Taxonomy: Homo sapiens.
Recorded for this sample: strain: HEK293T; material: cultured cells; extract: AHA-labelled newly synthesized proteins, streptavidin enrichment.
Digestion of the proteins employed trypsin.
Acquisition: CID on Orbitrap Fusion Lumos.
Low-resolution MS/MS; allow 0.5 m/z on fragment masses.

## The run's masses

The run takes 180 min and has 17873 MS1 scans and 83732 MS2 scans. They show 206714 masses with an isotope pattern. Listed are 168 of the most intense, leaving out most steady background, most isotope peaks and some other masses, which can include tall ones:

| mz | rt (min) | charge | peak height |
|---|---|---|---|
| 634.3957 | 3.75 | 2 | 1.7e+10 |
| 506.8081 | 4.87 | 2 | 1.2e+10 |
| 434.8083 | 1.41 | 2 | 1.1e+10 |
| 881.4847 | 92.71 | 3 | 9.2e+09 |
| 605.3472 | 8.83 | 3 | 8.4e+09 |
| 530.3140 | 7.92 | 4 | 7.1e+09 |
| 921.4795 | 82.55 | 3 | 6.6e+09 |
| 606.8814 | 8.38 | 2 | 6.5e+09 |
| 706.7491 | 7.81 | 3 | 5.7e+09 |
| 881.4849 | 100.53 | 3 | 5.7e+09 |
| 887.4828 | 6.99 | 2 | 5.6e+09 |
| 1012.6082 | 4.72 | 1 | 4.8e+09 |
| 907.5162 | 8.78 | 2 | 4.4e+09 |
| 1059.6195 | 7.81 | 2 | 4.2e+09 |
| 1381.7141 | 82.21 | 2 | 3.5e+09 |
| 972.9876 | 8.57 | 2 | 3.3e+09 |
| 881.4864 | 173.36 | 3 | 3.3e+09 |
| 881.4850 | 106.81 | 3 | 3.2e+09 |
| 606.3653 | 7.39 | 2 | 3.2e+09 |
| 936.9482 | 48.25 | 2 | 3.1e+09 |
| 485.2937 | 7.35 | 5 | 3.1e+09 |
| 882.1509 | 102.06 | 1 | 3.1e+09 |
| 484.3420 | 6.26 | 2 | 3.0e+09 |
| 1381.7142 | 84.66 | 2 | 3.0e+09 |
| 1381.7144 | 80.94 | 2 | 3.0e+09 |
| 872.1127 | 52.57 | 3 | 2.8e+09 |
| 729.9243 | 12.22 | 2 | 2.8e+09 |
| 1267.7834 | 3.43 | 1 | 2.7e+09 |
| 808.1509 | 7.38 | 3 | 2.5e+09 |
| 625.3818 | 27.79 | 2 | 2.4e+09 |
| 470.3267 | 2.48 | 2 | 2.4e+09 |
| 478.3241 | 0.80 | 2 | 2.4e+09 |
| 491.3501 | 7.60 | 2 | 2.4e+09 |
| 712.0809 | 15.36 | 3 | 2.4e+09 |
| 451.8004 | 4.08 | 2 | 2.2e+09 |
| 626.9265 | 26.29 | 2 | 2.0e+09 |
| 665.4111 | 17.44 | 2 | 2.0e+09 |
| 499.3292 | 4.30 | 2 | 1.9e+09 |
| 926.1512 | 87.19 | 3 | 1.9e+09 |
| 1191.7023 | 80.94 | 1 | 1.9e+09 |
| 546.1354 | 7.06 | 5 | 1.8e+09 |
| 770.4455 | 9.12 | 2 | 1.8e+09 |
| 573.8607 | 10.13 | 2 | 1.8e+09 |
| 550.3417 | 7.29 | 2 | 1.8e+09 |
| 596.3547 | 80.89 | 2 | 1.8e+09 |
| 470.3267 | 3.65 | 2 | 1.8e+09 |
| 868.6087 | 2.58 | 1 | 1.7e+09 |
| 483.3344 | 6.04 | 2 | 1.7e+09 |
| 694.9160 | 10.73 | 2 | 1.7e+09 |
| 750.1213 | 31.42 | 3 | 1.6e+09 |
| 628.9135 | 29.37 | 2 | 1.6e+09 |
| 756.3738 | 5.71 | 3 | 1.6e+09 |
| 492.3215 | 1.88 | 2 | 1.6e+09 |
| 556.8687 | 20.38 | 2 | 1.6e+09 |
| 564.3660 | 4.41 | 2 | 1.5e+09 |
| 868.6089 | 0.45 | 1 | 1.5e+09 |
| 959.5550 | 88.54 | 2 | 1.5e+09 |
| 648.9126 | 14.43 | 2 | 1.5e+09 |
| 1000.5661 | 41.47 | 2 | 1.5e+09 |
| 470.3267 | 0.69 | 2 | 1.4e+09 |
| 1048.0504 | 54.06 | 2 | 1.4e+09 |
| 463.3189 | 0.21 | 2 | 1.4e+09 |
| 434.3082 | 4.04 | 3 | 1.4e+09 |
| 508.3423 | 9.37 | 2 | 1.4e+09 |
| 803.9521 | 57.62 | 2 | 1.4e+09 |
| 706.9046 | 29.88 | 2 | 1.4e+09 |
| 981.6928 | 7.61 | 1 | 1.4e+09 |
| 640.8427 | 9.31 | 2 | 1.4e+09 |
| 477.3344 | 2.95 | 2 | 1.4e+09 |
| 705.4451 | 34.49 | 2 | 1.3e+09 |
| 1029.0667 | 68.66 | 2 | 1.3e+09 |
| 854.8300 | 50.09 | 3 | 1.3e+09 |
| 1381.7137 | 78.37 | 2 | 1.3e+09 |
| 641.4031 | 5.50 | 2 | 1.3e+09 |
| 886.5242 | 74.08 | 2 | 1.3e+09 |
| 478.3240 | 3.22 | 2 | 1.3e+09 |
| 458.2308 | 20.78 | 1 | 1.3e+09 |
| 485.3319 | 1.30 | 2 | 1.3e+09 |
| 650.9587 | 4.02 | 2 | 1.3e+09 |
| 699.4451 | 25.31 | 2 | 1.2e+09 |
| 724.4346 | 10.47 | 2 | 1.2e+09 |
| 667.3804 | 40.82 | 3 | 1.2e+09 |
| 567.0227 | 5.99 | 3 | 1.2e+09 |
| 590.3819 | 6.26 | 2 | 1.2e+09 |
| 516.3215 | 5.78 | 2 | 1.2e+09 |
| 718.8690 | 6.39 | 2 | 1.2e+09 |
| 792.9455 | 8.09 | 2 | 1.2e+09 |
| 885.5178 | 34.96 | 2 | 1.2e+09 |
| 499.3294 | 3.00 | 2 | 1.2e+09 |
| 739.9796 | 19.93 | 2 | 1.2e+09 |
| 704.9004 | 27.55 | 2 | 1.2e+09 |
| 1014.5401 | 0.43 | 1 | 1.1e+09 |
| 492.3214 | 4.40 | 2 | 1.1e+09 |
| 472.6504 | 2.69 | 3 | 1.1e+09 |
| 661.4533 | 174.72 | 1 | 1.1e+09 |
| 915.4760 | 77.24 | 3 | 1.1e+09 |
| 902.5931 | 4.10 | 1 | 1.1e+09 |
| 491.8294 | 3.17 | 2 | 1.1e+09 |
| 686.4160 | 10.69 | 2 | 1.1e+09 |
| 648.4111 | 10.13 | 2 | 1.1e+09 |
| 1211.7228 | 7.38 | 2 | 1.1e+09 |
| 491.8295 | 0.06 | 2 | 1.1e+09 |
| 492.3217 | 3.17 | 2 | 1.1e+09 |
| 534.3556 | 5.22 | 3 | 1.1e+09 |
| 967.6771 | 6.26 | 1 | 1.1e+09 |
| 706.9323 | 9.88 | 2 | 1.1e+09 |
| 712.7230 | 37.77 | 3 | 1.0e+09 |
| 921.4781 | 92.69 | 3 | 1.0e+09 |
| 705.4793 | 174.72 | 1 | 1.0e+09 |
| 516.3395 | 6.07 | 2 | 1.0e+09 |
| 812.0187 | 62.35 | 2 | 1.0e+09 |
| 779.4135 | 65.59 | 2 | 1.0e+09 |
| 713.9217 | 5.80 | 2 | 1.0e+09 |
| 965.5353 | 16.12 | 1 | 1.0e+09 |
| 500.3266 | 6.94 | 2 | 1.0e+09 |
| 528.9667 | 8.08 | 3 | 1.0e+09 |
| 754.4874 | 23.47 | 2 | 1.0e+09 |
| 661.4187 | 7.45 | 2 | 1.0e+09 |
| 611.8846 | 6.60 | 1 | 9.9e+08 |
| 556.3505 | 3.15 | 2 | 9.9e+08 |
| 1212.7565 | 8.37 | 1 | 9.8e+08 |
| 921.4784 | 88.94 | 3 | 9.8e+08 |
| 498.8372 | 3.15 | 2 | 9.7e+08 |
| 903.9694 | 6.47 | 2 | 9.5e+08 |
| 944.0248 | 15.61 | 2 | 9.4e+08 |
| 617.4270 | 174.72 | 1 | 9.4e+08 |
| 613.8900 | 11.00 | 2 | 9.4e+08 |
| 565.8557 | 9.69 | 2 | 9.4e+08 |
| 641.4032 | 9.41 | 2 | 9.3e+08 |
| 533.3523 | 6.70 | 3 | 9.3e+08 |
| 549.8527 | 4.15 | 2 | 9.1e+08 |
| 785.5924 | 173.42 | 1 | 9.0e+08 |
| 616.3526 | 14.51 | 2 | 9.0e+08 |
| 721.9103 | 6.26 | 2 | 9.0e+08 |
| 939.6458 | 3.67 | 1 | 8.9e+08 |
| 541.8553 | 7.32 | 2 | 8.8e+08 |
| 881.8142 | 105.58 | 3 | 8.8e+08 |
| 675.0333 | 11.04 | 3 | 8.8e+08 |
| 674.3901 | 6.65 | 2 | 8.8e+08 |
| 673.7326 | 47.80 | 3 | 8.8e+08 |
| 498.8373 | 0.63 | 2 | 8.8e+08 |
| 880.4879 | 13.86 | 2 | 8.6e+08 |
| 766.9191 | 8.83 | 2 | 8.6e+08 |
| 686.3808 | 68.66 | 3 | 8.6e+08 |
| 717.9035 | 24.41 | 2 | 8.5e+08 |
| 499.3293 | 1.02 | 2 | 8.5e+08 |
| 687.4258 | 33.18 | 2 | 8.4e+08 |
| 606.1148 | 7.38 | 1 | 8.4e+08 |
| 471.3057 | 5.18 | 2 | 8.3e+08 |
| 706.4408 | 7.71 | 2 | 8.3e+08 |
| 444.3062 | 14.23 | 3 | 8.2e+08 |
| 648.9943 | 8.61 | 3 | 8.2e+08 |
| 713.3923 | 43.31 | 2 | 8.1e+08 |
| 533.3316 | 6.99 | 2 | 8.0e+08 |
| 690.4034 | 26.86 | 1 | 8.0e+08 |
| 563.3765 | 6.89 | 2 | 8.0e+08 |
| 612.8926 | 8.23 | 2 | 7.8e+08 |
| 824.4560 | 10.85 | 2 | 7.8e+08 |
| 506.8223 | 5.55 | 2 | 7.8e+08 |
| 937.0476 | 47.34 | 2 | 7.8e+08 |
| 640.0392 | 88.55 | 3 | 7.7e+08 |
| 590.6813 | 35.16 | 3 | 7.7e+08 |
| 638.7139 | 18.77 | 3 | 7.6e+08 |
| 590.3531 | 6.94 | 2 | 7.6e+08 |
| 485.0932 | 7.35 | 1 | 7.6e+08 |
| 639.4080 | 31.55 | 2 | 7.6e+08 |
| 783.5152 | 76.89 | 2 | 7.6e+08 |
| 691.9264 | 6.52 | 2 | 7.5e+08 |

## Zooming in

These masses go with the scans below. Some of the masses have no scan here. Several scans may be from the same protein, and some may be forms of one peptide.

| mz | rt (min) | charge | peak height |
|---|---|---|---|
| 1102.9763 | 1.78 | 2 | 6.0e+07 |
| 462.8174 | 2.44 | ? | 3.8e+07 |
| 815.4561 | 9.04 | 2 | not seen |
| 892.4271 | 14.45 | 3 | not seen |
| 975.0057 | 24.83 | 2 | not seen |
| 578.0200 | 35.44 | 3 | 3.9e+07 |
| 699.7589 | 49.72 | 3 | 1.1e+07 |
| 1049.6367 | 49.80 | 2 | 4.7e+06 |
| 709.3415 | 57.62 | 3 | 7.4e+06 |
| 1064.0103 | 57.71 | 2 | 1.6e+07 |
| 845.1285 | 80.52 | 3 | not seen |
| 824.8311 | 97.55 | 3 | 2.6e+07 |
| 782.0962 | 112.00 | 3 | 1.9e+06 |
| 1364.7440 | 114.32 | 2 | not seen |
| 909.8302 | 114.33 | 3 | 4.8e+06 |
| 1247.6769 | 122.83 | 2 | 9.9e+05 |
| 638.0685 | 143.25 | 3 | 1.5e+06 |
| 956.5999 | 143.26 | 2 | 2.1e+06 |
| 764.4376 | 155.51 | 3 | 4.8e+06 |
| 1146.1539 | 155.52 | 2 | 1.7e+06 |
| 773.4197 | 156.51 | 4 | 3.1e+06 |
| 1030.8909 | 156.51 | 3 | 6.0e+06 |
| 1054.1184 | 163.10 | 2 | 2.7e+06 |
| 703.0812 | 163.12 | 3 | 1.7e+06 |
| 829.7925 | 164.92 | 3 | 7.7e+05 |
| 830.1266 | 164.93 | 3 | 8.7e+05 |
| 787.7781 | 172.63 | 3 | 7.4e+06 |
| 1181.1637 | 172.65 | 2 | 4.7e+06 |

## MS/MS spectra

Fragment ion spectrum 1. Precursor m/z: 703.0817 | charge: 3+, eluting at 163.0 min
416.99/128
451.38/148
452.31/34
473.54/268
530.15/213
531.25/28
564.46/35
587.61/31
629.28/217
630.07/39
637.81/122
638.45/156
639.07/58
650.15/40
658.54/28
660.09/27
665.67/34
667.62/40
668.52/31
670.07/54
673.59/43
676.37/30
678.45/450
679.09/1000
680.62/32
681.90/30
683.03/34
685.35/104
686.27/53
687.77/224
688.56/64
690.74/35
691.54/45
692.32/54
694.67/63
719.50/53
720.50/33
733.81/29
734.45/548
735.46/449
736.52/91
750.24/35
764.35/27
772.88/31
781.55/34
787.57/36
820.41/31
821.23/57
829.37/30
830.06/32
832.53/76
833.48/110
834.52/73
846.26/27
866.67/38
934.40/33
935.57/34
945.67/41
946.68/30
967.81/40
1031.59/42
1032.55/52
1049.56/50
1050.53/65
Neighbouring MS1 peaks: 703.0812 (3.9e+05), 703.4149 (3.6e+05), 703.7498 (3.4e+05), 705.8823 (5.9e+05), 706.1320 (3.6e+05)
Annotation: y5+ at 734.45, b10-H2O++ at 678.45, b6++ at 473.54, b10++ at 687.77, b7++ at 530.15, y3+ at 451.38, b5++ at 416.99, b9++ at 637.81, y6+ at 833.48, b5+ at 832.53, y6+ 13C at 834.52, b4+ at 719.50, y8+ at 1049.56, b6+ at 945.67, y3+ 13C at 452.31, b6+ 13C at 946.68
Candidate: [TMTpro]-AFPVLLLDTVPWYLR
Assignment confidence: 0.99

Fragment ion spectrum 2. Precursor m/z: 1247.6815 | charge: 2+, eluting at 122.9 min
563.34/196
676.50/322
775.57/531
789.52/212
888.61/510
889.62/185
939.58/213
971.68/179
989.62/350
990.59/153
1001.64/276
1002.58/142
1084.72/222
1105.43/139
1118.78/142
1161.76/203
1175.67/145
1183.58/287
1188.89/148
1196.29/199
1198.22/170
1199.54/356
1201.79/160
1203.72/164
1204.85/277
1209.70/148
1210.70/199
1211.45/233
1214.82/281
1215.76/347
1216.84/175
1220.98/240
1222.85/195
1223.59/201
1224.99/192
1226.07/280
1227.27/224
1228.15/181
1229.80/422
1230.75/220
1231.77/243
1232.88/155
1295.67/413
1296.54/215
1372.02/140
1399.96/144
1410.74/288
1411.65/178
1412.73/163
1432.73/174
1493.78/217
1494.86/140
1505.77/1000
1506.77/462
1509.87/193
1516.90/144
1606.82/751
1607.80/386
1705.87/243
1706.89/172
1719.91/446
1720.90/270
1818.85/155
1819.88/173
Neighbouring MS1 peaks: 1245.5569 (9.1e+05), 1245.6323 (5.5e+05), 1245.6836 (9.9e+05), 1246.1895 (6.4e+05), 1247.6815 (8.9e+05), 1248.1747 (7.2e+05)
Annotation: y14+ at 1505.77, y15+ at 1606.82, b4+ at 775.57, b5+ at 888.61, y14+ 13C at 1506.77, y16+ at 1719.91, y12+ at 1295.67, y15+ 13C at 1607.80, b6+ at 989.62, b3+ at 676.50, y16+ 13C at 1720.90, y12+ 13C at 1296.54, y8+ at 939.58, b2+ at 563.34, b5+ 13C at 889.62, b6-H2O+ at 971.68, b6+ 13C at 990.59
Candidate: [TMTpro]-EELVITPLPSGDVAATFQFR
Assignment confidence: 0.90

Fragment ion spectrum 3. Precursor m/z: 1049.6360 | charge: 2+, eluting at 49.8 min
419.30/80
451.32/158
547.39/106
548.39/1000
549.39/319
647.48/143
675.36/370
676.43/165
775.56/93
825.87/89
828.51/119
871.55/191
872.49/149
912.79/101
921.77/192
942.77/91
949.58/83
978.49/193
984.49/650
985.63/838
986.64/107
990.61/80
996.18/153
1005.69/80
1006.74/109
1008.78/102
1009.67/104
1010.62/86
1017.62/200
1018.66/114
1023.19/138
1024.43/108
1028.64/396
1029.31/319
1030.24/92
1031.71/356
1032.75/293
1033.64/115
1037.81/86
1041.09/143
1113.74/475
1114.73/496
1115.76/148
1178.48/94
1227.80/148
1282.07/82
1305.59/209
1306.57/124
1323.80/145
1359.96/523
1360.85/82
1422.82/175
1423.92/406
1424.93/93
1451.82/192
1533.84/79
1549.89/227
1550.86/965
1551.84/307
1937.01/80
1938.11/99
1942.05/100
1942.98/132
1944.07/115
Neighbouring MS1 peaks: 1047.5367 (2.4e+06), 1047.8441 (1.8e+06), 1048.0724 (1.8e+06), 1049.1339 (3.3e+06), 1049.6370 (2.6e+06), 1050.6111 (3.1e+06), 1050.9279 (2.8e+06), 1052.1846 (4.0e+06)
Annotation: y2+ at 548.39, b12+ at 1550.86, b6+ at 984.49, y8+ at 1114.73, y11+ at 1423.92, b3+ at 675.36, y2+ 13C at 549.39, y7+ at 1017.62, b11+ at 1451.82, b5+ or y5-H2O+ at 871.55, b3+ 13C at 676.43, y1+ at 451.32, y9+ at 1227.80, y8+ 13C at 1115.76, y3+ at 647.48, y7+ 13C at 1018.66, b2+ at 547.39, y11+ 13C at 1424.93, b1+ at 419.30, b12-NH3+ at 1533.84
Candidate: [TMTpro]-NQQPVLPAGLQ[Deamidated]VPK[TMTpro]
Assignment confidence: 0.70
Alternative assignments: [TMTpro]-NQQ[Deamidated]PVLPAGLQVPK[TMTpro] [0.20]

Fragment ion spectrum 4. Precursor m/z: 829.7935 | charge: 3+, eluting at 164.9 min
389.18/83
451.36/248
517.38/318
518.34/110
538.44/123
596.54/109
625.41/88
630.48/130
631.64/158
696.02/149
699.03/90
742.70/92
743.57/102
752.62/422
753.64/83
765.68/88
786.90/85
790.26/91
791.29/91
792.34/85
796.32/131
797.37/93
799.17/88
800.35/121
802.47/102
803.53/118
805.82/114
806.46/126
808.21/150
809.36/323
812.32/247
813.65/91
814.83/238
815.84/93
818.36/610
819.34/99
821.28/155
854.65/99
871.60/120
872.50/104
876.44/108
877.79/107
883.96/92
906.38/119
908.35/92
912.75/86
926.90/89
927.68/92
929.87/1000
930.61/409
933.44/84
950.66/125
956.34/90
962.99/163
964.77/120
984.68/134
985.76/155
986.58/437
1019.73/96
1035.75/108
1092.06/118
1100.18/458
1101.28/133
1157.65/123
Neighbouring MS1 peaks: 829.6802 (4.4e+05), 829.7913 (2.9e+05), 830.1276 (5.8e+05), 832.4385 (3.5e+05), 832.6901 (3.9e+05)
Annotation: b14++ at 929.87, b11++ at 752.62, b12++ at 809.36, y4+ at 517.38, b10++ at 696.02, y8+ at 984.68, y5+ at 630.48, y14++ at 806.46, y7+ at 871.60, y4+ 13C at 518.34, y18++ at 1035.75, b5+ at 876.44, y3+ at 389.18
Candidate: [TMTpro]-LETLDEDAAQLLQLLQVDR
Assignment confidence: 0.90

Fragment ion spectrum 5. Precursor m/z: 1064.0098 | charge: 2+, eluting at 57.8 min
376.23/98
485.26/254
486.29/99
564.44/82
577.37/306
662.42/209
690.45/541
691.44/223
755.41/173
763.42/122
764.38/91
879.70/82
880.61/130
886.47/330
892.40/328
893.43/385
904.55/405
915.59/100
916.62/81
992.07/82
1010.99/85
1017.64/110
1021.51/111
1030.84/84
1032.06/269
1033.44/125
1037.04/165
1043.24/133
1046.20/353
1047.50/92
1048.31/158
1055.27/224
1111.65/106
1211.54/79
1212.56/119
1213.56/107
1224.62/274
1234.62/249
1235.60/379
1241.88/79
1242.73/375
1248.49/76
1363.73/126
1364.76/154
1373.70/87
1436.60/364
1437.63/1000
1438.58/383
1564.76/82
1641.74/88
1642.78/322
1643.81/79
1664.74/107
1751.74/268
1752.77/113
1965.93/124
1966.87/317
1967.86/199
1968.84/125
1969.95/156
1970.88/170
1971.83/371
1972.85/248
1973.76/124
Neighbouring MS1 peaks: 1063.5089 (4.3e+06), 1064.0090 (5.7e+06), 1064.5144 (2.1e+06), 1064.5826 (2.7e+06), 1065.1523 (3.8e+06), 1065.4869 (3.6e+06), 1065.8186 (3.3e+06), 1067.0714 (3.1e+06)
Annotation: y11+ at 1437.63, b5+ at 690.45, y11+ 13C at 1438.58, b10+ at 1235.60, y6+ at 892.40, b13+ at 1642.78, b4+ at 577.37, y15+ at 1751.74, y3+ at 485.26, p-H2O++ at 1055.27, b5+ 13C at 691.44, a5+ at 662.42, b11+ at 1364.76, y5+ at 763.42, y15+ 13C at 1752.77, y14+ at 1664.74, y3+ 13C at 486.29, b1+ at 376.23, y8-NH3+ at 1047.50, b13+ 13C at 1643.81, y9+ at 1211.54
Candidate: [TMTpro]-ASGGLPQ[Deamidated]FGDEYDFYR
Assignment confidence: 0.70
Alternative assignments: [TMTpro]-ASGGLPQFGDEYDFYR as its M+1 isotope [0.15]

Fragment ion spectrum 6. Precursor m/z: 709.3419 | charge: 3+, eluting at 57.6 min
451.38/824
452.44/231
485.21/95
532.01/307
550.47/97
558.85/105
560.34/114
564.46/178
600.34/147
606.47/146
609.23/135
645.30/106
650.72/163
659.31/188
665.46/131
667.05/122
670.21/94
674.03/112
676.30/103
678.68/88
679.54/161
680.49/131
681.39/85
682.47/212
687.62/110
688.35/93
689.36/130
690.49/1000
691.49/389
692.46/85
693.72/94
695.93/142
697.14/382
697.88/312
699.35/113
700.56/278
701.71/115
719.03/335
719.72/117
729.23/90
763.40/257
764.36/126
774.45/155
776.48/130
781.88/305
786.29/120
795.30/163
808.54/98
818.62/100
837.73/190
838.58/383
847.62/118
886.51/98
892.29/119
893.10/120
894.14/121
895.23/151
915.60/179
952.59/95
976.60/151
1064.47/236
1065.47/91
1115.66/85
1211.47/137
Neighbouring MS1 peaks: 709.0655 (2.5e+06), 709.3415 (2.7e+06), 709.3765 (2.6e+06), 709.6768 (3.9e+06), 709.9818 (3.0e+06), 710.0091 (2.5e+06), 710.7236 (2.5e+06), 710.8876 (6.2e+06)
Annotation: b5+ at 690.49, b5+ 13C at 691.49, y11++ at 719.03, b8++ at 532.01, y5+ at 763.40, y8+ at 1064.47, b11++ at 682.47, b7+ at 915.60, b15++ at 976.60, b14++ at 895.23, y4+ at 600.34, y9++ at 606.47, y9+ at 1211.47, y5+ 13C at 764.36, y6+ at 892.29, y3+ at 485.21, y8+ 13C at 1065.47
Candidate: [TMTpro]-ASGGLPQFGDEYDFYR
Assignment confidence: 0.99

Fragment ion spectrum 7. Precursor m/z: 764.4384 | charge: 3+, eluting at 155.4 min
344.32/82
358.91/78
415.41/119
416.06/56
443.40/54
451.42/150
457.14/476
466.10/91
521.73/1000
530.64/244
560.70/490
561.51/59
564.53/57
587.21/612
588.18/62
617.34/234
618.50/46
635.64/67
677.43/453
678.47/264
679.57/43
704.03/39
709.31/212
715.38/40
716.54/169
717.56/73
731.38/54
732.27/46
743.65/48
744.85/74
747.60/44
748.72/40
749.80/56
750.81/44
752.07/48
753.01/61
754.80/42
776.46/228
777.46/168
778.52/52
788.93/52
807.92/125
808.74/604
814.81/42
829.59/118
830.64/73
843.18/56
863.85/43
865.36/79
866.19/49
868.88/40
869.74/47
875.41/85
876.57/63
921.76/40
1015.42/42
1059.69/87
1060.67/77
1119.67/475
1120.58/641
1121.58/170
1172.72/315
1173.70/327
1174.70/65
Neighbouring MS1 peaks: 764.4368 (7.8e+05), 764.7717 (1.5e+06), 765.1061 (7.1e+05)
Annotation: b8++ at 587.21, y9++ at 560.70, y9+ at 1119.67, y5+ at 677.43, b8+ at 1172.72, y5+ 13C at 678.47, b7++ at 530.64, y6+ at 776.46, b10++ at 709.31, b4+ at 716.54, b12++ at 807.92, b5++ at 415.41, b5+ at 829.59, b6++ at 466.10, b7+ at 1059.69, y7+ at 875.41, b4+ 13C at 717.56, b5+ 13C at 830.64, b9++ at 635.64
Candidate: [TMTpro]-QLAVLTELPFVVPFEER
Assignment confidence: 0.99

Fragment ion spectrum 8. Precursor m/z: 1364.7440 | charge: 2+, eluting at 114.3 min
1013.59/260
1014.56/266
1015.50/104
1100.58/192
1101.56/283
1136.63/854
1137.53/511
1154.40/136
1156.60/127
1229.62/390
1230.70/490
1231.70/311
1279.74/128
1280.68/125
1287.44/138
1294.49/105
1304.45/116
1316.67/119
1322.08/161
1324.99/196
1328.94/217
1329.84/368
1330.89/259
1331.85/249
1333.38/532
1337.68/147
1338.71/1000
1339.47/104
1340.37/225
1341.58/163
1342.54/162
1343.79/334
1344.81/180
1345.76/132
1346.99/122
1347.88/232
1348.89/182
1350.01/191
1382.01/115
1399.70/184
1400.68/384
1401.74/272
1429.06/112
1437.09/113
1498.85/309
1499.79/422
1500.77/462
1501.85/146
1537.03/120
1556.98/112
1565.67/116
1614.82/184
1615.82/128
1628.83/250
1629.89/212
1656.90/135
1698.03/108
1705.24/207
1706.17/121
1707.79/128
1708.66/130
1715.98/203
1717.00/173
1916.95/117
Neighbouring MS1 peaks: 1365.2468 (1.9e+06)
Annotation: b9+ at 1230.70, b12+ 13C at 1500.77, b12+ at 1499.79, y11+ at 1229.62, b10+ at 1329.84, b9+ 13C at 1231.70, y14+ at 1498.85, y9+ at 1013.59, b10+ 13C at 1330.89, b13+ at 1628.83, b13+ 13C at 1629.89, b14+ at 1715.98, y10+ at 1100.58, y13+ at 1399.70, b14+ 13C at 1717.00, b14-H2O+ at 1698.03
Candidate: [TMTpro]-IGPLQ[Deamidated]STLDVGLESPPLSVSEER
Assignment confidence: 0.65

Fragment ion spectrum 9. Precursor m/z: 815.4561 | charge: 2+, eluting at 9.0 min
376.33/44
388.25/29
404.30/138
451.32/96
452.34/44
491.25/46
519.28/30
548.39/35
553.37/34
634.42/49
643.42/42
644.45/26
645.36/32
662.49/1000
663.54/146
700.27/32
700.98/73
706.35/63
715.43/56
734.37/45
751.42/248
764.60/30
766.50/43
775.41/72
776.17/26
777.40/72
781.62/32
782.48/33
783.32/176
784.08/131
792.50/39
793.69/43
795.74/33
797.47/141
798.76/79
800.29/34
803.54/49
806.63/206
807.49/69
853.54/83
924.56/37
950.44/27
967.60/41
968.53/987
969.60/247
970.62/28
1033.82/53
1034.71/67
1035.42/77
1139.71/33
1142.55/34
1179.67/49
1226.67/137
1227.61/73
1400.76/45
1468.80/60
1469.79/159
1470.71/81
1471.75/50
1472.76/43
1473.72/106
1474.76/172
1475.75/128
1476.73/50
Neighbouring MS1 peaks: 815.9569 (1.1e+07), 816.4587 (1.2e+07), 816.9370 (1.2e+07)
Annotation: y3+ at 662.49, b6+ at 968.53, b6+ 13C at 969.60, p-H2O++ at 806.63, y3+ 13C at 663.54, b1+ at 404.30, y8+ at 1226.67, y1+ at 451.32, b5+ at 853.54, y8+ 13C at 1227.61, y4+ at 777.40, b4+ at 706.35, b8+ at 1179.67, b2+ at 491.25, a1+ at 376.33, y5+ at 924.56, y2-NH3+ at 548.39, y7+ at 1139.71, y3-NH3+ at 645.36, b6-H2O+ at 950.44
Candidate: [TMTpro]-VSSQFDPNK[TMTpro]
Assignment confidence: 0.99

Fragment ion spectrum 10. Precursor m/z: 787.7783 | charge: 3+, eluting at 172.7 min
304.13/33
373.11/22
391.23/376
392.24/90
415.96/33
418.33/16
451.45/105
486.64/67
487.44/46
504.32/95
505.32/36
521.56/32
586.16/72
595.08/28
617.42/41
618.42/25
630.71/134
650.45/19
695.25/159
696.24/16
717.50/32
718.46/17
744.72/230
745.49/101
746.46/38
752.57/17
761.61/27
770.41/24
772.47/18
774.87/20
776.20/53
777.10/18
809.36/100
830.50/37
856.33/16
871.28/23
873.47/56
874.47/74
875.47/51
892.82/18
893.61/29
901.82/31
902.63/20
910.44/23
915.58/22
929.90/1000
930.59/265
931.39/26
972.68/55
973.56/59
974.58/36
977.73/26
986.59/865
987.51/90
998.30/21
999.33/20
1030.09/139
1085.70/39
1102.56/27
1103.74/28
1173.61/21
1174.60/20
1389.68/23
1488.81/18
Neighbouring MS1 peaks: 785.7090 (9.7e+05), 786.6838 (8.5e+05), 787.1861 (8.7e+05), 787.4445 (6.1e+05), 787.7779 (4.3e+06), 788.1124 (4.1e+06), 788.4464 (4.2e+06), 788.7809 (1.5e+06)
Annotation: b15++ at 929.90, y3+ at 391.23, b12++ at 744.72, b11++ or y12++ at 695.25, b17++ at 1030.09, b10++ at 630.71, b6++ at 451.45, y6+ at 745.49, b13++ at 809.36, y4+ at 504.32, y3+ 13C at 392.24, y7+ at 874.47, y8+ at 973.56, b7+ at 972.68, y7+ 13C at 875.47, y5+ at 617.42, y6+ 13C at 746.46, b5+ at 830.50, y4+ 13C at 505.32, y8+ 13C at 974.58, y2+ at 304.13, b4+ at 717.50, b9++ at 595.08, y9+ at 1102.56, y12+ at 1389.68, y10+ at 1173.61, b4+ 13C at 718.46, b1+ at 418.33
Candidate: [TMTpro]-IVSLLAASEAEVEQLLSER
Assignment confidence: 0.99

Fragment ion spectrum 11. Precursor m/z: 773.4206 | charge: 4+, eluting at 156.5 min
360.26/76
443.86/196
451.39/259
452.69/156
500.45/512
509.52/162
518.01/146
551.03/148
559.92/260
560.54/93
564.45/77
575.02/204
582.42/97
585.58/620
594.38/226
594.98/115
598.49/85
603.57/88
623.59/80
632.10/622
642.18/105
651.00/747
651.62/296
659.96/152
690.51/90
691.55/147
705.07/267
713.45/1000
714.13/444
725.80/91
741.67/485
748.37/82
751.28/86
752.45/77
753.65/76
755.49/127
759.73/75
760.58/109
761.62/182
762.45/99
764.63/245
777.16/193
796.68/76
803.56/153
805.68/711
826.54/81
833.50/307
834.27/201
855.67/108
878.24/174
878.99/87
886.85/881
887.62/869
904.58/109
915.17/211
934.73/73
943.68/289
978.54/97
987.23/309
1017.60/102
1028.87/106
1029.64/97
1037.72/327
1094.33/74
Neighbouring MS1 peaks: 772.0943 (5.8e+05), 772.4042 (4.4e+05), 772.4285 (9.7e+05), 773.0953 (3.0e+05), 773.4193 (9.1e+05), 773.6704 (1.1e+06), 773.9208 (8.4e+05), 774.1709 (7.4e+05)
Annotation: y8++ at 713.45, y11++ at 886.85, b11-H2O++ at 651.00, y10++ at 805.68, y7++ at 632.10, b12++ at 741.67, y14++ at 1037.72, y13++ at 987.23, b14++ at 833.50, y12++ at 943.68, y1+ at 451.39, b15++ at 915.17, y6++ at 575.02, b13++ at 777.16, b6+ at 803.56, b11++ at 659.96, y5++ at 518.01, b7+ at 904.58, b8+ at 1017.60, y2+ at 582.42, b5+ at 690.51, y2-H2O+ at 564.45, y3++ at 360.26, y15++ at 1094.33, y12-H2O++ at 934.73
Candidate: [TMTpro]-GGLTGLTLTSLYALYNNWEHMK[TMTpro]
Assignment confidence: 0.99

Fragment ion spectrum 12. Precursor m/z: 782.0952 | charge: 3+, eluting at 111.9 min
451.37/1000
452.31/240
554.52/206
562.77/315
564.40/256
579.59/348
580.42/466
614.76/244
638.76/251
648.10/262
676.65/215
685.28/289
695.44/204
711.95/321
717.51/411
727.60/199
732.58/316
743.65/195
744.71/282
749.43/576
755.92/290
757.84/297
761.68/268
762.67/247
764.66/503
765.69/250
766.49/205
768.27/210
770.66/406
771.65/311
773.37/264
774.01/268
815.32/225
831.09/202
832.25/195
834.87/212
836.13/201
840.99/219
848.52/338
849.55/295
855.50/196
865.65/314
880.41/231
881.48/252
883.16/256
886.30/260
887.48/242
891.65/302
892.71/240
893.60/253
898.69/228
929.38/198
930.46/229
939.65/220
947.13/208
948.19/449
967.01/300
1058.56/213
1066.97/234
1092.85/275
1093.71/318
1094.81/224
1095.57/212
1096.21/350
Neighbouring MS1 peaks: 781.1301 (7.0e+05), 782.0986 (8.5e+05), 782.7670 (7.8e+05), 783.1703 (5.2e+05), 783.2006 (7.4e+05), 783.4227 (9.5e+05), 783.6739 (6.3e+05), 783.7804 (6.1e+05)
Annotation: y1+ at 451.37, y10++ at 749.43, y2+ at 580.42, y3+ at 717.51, b5+ at 848.52, b7++ at 562.77, b9++ at 648.10, b13++ at 883.16, y1+ 13C at 452.31, y4+ at 880.41, y13++ at 898.69, b10++ at 676.65, y7++ at 554.52
Candidate: [TMTpro]-EDALDYLIGGLYHEK[TMTpro]
Assignment confidence: 0.98

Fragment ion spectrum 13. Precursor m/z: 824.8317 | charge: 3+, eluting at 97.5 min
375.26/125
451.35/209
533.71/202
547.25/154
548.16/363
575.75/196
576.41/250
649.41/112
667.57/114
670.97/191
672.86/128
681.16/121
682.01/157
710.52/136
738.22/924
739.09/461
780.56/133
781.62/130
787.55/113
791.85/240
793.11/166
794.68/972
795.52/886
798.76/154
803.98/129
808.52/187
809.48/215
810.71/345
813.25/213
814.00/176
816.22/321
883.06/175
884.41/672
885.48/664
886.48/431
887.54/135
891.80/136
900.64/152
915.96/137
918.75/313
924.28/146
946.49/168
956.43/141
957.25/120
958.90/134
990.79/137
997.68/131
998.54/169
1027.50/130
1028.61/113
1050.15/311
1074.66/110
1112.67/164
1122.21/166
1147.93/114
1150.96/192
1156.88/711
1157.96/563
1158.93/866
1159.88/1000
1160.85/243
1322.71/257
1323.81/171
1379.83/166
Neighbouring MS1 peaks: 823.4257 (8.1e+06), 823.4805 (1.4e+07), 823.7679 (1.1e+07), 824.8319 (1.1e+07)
Annotation: b9++ or y14-H2O++ at 738.22, y8+ at 884.41, y12+ at 1322.71, y12+ 13C at 1323.81, y13+ at 1379.83, y10+ at 1112.67, b5++ at 547.25, y9+ at 997.68, y16++ at 803.98, y3+ at 375.26, b8++ at 681.16, y7+ at 787.55
Candidate: [TMTpro]-K[TMTpro]EGGLGPLN[Deamidated]IPLLADVTR
Assignment confidence: 0.90

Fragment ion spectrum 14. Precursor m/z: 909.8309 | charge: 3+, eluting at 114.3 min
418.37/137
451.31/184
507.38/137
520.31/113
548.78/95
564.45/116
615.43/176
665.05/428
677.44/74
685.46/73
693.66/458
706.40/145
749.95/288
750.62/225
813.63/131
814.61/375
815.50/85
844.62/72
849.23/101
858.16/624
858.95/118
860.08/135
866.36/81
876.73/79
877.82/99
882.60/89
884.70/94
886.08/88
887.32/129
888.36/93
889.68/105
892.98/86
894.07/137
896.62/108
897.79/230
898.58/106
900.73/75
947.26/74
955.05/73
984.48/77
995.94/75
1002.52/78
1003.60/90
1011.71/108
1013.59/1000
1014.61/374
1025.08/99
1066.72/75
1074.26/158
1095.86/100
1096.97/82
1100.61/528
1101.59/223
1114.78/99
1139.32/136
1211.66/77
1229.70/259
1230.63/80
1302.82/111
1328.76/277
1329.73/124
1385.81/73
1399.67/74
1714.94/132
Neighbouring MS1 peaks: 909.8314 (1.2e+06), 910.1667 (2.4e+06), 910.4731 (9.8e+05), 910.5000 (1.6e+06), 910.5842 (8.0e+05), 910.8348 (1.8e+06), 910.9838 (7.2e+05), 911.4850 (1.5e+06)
Annotation: y9+ at 1013.59, b14++ at 858.16, y10+ at 1100.61, b11++ at 693.66, b10++ at 665.05, b13++ at 814.61, y9+ 13C at 1014.61, y14++ or b12++ at 749.95, b10+ at 1328.76, y11+ or b9+ at 1229.70, b15-H2O++ at 897.79, y10+ 13C at 1101.59, y11++ or b9++ at 615.43, y6+ at 706.40, b1+ at 418.37, y9++ at 507.38, b20-H2O++ at 1139.32, b14+ at 1714.94, b5+ at 813.63, b10+ 13C at 1329.73, y4+ at 520.31, b17++ at 1011.71, b14-H2O++ at 849.23, b19-H2O++ at 1095.86, b8+ at 1114.78, b6-H2O+ at 882.60, b17-H2O++ at 1002.52, b7-NH3+ at 984.48, b6+ at 900.73, y13+ at 1399.67, b16++ at 955.05, b11+ at 1385.81, b4+ at 685.46
Candidate: [TMTpro]-IGPLQSTLDVGLESPPLSVSEER
Assignment confidence: 0.99

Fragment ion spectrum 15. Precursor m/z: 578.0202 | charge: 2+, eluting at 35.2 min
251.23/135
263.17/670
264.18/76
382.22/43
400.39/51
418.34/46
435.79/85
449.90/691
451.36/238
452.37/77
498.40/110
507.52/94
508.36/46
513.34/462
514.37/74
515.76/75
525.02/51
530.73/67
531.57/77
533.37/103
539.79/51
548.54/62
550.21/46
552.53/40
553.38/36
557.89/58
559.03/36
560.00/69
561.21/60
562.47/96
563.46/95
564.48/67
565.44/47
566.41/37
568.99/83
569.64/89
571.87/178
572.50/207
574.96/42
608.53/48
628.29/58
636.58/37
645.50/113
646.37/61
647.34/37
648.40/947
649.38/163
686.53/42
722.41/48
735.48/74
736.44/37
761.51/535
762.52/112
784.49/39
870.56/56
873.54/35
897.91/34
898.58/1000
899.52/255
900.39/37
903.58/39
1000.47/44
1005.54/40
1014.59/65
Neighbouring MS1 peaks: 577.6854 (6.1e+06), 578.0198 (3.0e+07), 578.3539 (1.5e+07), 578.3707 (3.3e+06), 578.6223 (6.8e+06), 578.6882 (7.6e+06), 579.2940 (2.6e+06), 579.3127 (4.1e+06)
Annotation: none
Candidate: unidentified

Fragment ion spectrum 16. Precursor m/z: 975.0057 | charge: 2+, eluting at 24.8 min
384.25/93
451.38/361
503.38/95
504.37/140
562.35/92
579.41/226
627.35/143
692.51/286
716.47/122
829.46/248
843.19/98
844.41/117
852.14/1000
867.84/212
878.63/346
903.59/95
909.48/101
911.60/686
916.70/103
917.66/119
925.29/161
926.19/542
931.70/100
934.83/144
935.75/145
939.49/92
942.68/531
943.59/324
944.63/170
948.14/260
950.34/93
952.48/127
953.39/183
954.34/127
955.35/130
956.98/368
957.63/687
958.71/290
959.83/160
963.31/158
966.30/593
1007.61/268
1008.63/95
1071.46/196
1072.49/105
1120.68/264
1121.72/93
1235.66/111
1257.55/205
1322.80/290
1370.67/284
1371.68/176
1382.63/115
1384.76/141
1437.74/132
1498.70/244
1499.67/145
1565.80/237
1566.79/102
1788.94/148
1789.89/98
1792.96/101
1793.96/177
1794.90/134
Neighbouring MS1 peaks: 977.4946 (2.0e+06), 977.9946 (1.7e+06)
Annotation: y12++ at 852.14, p-H2O++ at 966.30, y1+ at 451.38, y4+ at 878.63, y8+ at 1322.80, y3+ at 692.51, b12+ at 1370.67, y5+ at 1007.61, y6+ at 1120.68, b8+ at 829.46, b13+ at 1498.70, y11+ at 1565.80, y2+ at 579.41, b11+ at 1257.55, b10+ at 1071.46, b12+ 13C at 1371.68, b13+ 13C at 1499.67, b6+ at 627.35, y9+ at 1437.74, y7+ at 1235.66, b10+ 13C at 1072.49, y13-H2O++ at 916.70, y11+ 13C at 1566.79, y5+ 13C at 1008.63, b3+ at 384.25, y6+ 13C at 1121.72, y2-NH3+ at 562.35
Candidate: VFHGADSDIEWLQK[TMTpro]
Assignment confidence: 0.99

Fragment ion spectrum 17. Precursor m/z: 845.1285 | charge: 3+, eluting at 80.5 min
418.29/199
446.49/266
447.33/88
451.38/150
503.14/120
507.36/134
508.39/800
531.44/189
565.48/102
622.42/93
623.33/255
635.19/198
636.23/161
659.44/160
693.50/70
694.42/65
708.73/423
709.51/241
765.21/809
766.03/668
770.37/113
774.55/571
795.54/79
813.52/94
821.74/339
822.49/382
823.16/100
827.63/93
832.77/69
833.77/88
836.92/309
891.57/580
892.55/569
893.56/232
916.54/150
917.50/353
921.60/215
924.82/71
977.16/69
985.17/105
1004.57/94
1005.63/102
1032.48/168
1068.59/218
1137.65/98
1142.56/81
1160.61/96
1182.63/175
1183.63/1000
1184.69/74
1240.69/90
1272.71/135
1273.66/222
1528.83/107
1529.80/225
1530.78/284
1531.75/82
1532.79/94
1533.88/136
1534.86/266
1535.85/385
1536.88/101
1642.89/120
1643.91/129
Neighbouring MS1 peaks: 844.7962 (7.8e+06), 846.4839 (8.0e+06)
Annotation: b10++ at 765.21, y6+ at 891.57, b9++ at 708.73, b11++ at 821.74, y6++ at 446.49, b10+ at 1529.80, b8++ at 635.19, y1+ at 451.38, b11+ 13C at 1643.91, y7++ at 503.14, b11+ at 1642.89, b15++ at 985.17, y2+ at 565.48, y7+ at 1004.57, y4+ at 693.50, y15++ at 977.16
Candidate: [TMTpro]-YLVQ[Deamidated]DTDEFILPTGANK[TMTpro]
Assignment confidence: 0.65

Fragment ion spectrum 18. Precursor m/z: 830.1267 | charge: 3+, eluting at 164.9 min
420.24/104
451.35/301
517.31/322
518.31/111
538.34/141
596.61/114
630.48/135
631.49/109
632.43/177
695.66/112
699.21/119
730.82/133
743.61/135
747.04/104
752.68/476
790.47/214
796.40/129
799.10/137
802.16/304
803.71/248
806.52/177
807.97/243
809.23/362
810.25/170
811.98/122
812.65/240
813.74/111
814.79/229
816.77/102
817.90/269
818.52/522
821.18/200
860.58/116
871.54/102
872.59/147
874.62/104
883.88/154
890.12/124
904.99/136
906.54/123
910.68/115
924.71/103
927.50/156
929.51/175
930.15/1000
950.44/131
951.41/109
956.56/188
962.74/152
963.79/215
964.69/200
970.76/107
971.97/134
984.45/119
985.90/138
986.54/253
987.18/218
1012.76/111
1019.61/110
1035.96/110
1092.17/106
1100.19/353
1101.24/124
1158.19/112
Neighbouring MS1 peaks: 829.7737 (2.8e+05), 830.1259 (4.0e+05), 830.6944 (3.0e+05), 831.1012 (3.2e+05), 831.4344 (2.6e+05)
Annotation: b11++ at 752.68, b12++ at 809.23, y4+ at 517.31, y14++ at 806.52, b14++ at 929.51, y5+ at 630.48, y8+ at 984.45, y4+ 13C at 518.31, y7+ at 871.54
Candidate: [TMTpro]-LETLDEDAAQLLQLLQVDR as its M+1 isotope
Assignment confidence: 0.90

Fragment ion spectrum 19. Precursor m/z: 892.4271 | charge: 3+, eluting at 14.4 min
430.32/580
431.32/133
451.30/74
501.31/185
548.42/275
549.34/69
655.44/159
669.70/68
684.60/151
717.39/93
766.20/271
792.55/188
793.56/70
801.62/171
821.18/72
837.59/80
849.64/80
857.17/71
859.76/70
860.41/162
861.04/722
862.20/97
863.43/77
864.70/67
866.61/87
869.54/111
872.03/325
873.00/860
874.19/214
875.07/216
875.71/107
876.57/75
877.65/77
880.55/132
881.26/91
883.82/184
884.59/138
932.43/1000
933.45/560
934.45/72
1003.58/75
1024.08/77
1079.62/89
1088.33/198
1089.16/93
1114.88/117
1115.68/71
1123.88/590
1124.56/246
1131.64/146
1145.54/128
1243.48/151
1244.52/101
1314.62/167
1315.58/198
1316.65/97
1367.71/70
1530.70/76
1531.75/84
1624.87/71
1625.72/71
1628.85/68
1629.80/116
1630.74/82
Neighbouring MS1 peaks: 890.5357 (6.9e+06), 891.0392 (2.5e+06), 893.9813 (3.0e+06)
Annotation: b6+ at 932.43, b18++ at 1123.88, y4+ at 430.32, b6+ 13C at 933.45, y16++ at 872.03, b11++ at 766.20, b17++ at 1088.33, b12-H2O++ at 792.55, y5+ at 501.31, b12++ at 801.62, b10++ at 684.60, y11+ at 1145.54, y15-NH3+ at 1629.80, b4+ at 717.39, y14-H2O+ at 1531.75, y15-NH3+ 13C at 1630.74, b11+ at 1530.70, y9+ at 1003.58, b10+ at 1367.71, y15-H2O+ at 1628.85
Candidate: [TMTpro]-GPEESQPPQLYAADEEEAPGTR
Assignment confidence: 0.90

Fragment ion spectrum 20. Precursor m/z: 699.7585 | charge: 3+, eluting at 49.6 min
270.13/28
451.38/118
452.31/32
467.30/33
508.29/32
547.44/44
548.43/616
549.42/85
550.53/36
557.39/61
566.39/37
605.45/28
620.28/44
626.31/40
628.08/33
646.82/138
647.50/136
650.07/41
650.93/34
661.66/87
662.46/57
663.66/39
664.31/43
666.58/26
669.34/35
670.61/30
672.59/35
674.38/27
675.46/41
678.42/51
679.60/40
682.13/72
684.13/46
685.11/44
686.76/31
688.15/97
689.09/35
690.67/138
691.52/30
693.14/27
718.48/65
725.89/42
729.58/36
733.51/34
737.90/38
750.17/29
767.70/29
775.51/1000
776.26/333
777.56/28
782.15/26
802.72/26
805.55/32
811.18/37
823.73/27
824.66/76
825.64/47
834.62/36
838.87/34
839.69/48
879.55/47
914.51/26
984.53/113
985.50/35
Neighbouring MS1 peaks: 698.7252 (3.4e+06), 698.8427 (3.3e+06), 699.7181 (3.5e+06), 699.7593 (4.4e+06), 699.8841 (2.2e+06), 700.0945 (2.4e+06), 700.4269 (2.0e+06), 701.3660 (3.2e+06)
Annotation: y4+ at 775.51, y2+ at 548.43, y12++ at 776.26, y3+ at 647.50, y1+ at 451.38, b6+ at 984.53, b10++ at 661.66, y2+ 13C at 549.42, y8++ at 557.39, b2+ at 547.44, b3+ at 675.46, b6+ 13C at 985.50, y1+ 13C at 452.31
Candidate: [TMTpro]-NQQPVLPAGLQVPK[TMTpro]
Assignment confidence: 0.99

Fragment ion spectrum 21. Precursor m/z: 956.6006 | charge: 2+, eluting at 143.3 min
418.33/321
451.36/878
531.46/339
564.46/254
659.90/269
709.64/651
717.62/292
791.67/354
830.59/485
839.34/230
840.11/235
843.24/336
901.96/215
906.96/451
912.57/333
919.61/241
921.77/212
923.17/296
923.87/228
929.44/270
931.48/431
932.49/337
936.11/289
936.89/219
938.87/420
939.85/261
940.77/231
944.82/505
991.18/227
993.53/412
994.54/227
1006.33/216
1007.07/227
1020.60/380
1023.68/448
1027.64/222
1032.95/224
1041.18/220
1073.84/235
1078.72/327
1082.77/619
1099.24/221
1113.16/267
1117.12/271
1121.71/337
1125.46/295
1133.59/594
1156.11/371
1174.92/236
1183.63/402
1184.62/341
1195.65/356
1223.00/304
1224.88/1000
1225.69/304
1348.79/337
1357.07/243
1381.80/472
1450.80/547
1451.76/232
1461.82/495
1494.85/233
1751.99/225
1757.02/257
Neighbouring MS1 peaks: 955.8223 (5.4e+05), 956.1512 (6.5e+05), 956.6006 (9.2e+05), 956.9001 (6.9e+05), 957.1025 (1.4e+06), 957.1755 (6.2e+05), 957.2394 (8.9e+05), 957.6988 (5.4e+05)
Annotation: y1+ at 451.36, y6+ at 1082.77, b9+ at 1461.82, b4+ at 830.59, y8+ at 1381.80, b5+ at 993.53, y7+ at 1195.65, y4+ at 791.67, b2+ at 531.46, b6+ at 1121.71, b8+ at 1348.79, b1+ at 418.33, b3+ at 717.62, y2+ at 564.46, y5+ at 919.61, y9+ at 1494.85, b5+ 13C at 994.54
Candidate: [TMTpro]-LIWLYQNLIK[TMTpro]
Assignment confidence: 0.99

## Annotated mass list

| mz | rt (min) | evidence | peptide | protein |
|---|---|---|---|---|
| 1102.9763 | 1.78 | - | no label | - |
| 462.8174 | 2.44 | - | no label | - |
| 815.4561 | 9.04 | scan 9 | [TMTpro]-VSSQFDPNK[TMTpro] | EXOSC10 |
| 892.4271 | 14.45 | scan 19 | [TMTpro]-GPEESQPPQLYAADEEEAPGTR | EXOSC6 |
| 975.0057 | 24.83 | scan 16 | VFHGADSDIEWLQK[TMTpro] | EXOSC10 |
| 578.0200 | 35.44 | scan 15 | no label | - |
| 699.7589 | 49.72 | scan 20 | [TMTpro]-NQQPVLPAGLQVPK[TMTpro] | EXOSC10 |
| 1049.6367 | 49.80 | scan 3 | [TMTpro]-NQQPVLPAGLQ[Deamidated]VPK[TMTpro] (uncertain) | EXOSC10 |
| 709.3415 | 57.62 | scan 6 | [TMTpro]-ASGGLPQFGDEYDFYR | EXOSC10 |
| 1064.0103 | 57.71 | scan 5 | [TMTpro]-ASGGLPQ[Deamidated]FGDEYDFYR (uncertain) | EXOSC10, if the peptide is right |
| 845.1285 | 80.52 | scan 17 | [TMTpro]-YLVQ[Deamidated]DTDEFILPTGANK[TMTpro] (uncertain) | TIMM23 (or a close relative), if the peptide is right |
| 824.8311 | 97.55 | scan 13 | [TMTpro]-K[TMTpro]EGGLGPLN[Deamidated]IPLLADVTR | PRDX2 |
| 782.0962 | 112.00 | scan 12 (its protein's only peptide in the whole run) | [TMTpro]-EDALDYLIGGLYHEK[TMTpro] | WDR89 (rests on one peptide) |
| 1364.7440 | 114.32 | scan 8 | [TMTpro]-IGPLQ[Deamidated]STLDVGLESPPLSVSEER (uncertain) | UBE3C, if the peptide is right |
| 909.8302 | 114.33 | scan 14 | [TMTpro]-IGPLQSTLDVGLESPPLSVSEER | UBE3C |
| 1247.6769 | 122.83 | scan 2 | [TMTpro]-EELVITPLPSGDVAATFQFR | PIGT |
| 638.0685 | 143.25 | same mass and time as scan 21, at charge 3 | [TMTpro]-LIWLYQNLIK[TMTpro] | UBE3C |
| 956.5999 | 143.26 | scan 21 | [TMTpro]-LIWLYQNLIK[TMTpro] | UBE3C |
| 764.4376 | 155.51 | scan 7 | [TMTpro]-QLAVLTELPFVVPFEER | UBE3C |
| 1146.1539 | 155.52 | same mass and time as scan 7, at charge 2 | [TMTpro]-QLAVLTELPFVVPFEER | UBE3C |
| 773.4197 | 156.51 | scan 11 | [TMTpro]-GGLTGLTLTSLYALYNNWEHMK[TMTpro] | TIMM23 |
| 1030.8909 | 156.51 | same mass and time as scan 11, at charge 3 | [TMTpro]-GGLTGLTLTSLYALYNNWEHMK[TMTpro] | TIMM23 |
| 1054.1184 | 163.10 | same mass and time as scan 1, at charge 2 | [TMTpro]-AFPVLLLDTVPWYLR | PIGT |
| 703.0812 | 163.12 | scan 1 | [TMTpro]-AFPVLLLDTVPWYLR | PIGT |
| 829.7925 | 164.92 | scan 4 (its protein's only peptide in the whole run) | [TMTpro]-LETLDEDAAQLLQLLQVDR | CHST12 (rests on one peptide) |
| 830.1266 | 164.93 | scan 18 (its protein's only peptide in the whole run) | [TMTpro]-LETLDEDAAQLLQLLQVDR as its M+1 isotope | CHST12 (rests on one peptide) |
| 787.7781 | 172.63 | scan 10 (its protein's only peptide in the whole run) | [TMTpro]-IVSLLAASEAEVEQLLSER | LGMN (rests on one peptide) |
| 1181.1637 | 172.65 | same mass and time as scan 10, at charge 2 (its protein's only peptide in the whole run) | [TMTpro]-IVSLLAASEAEVEQLLSER | LGMN (rests on one peptide) |

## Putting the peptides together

- Scans 1 and 2: 2 peptides of GPI-anchor transamidase component PIGT (PIGT, Q969N2). These scans cover residues 32-51 and 380-394 of its 578 residues.
- Scans 3, 6, 9, 16 and 20: 4 peptides of Exosome complex component 10 (EXOSC10, Q01780). These scans cover residues 49-64, 137-150, 364-377 and 836-844 of its 885 residues. Scan 5 may belong here too.
- Scans 7, 14 and 21: 3 peptides of Ubiquitin-protein ligase E3C (UBE3C, Q15386). These scans cover residues 114-123 and 659-698 of its 1083 residues. Scan 8 may belong here too.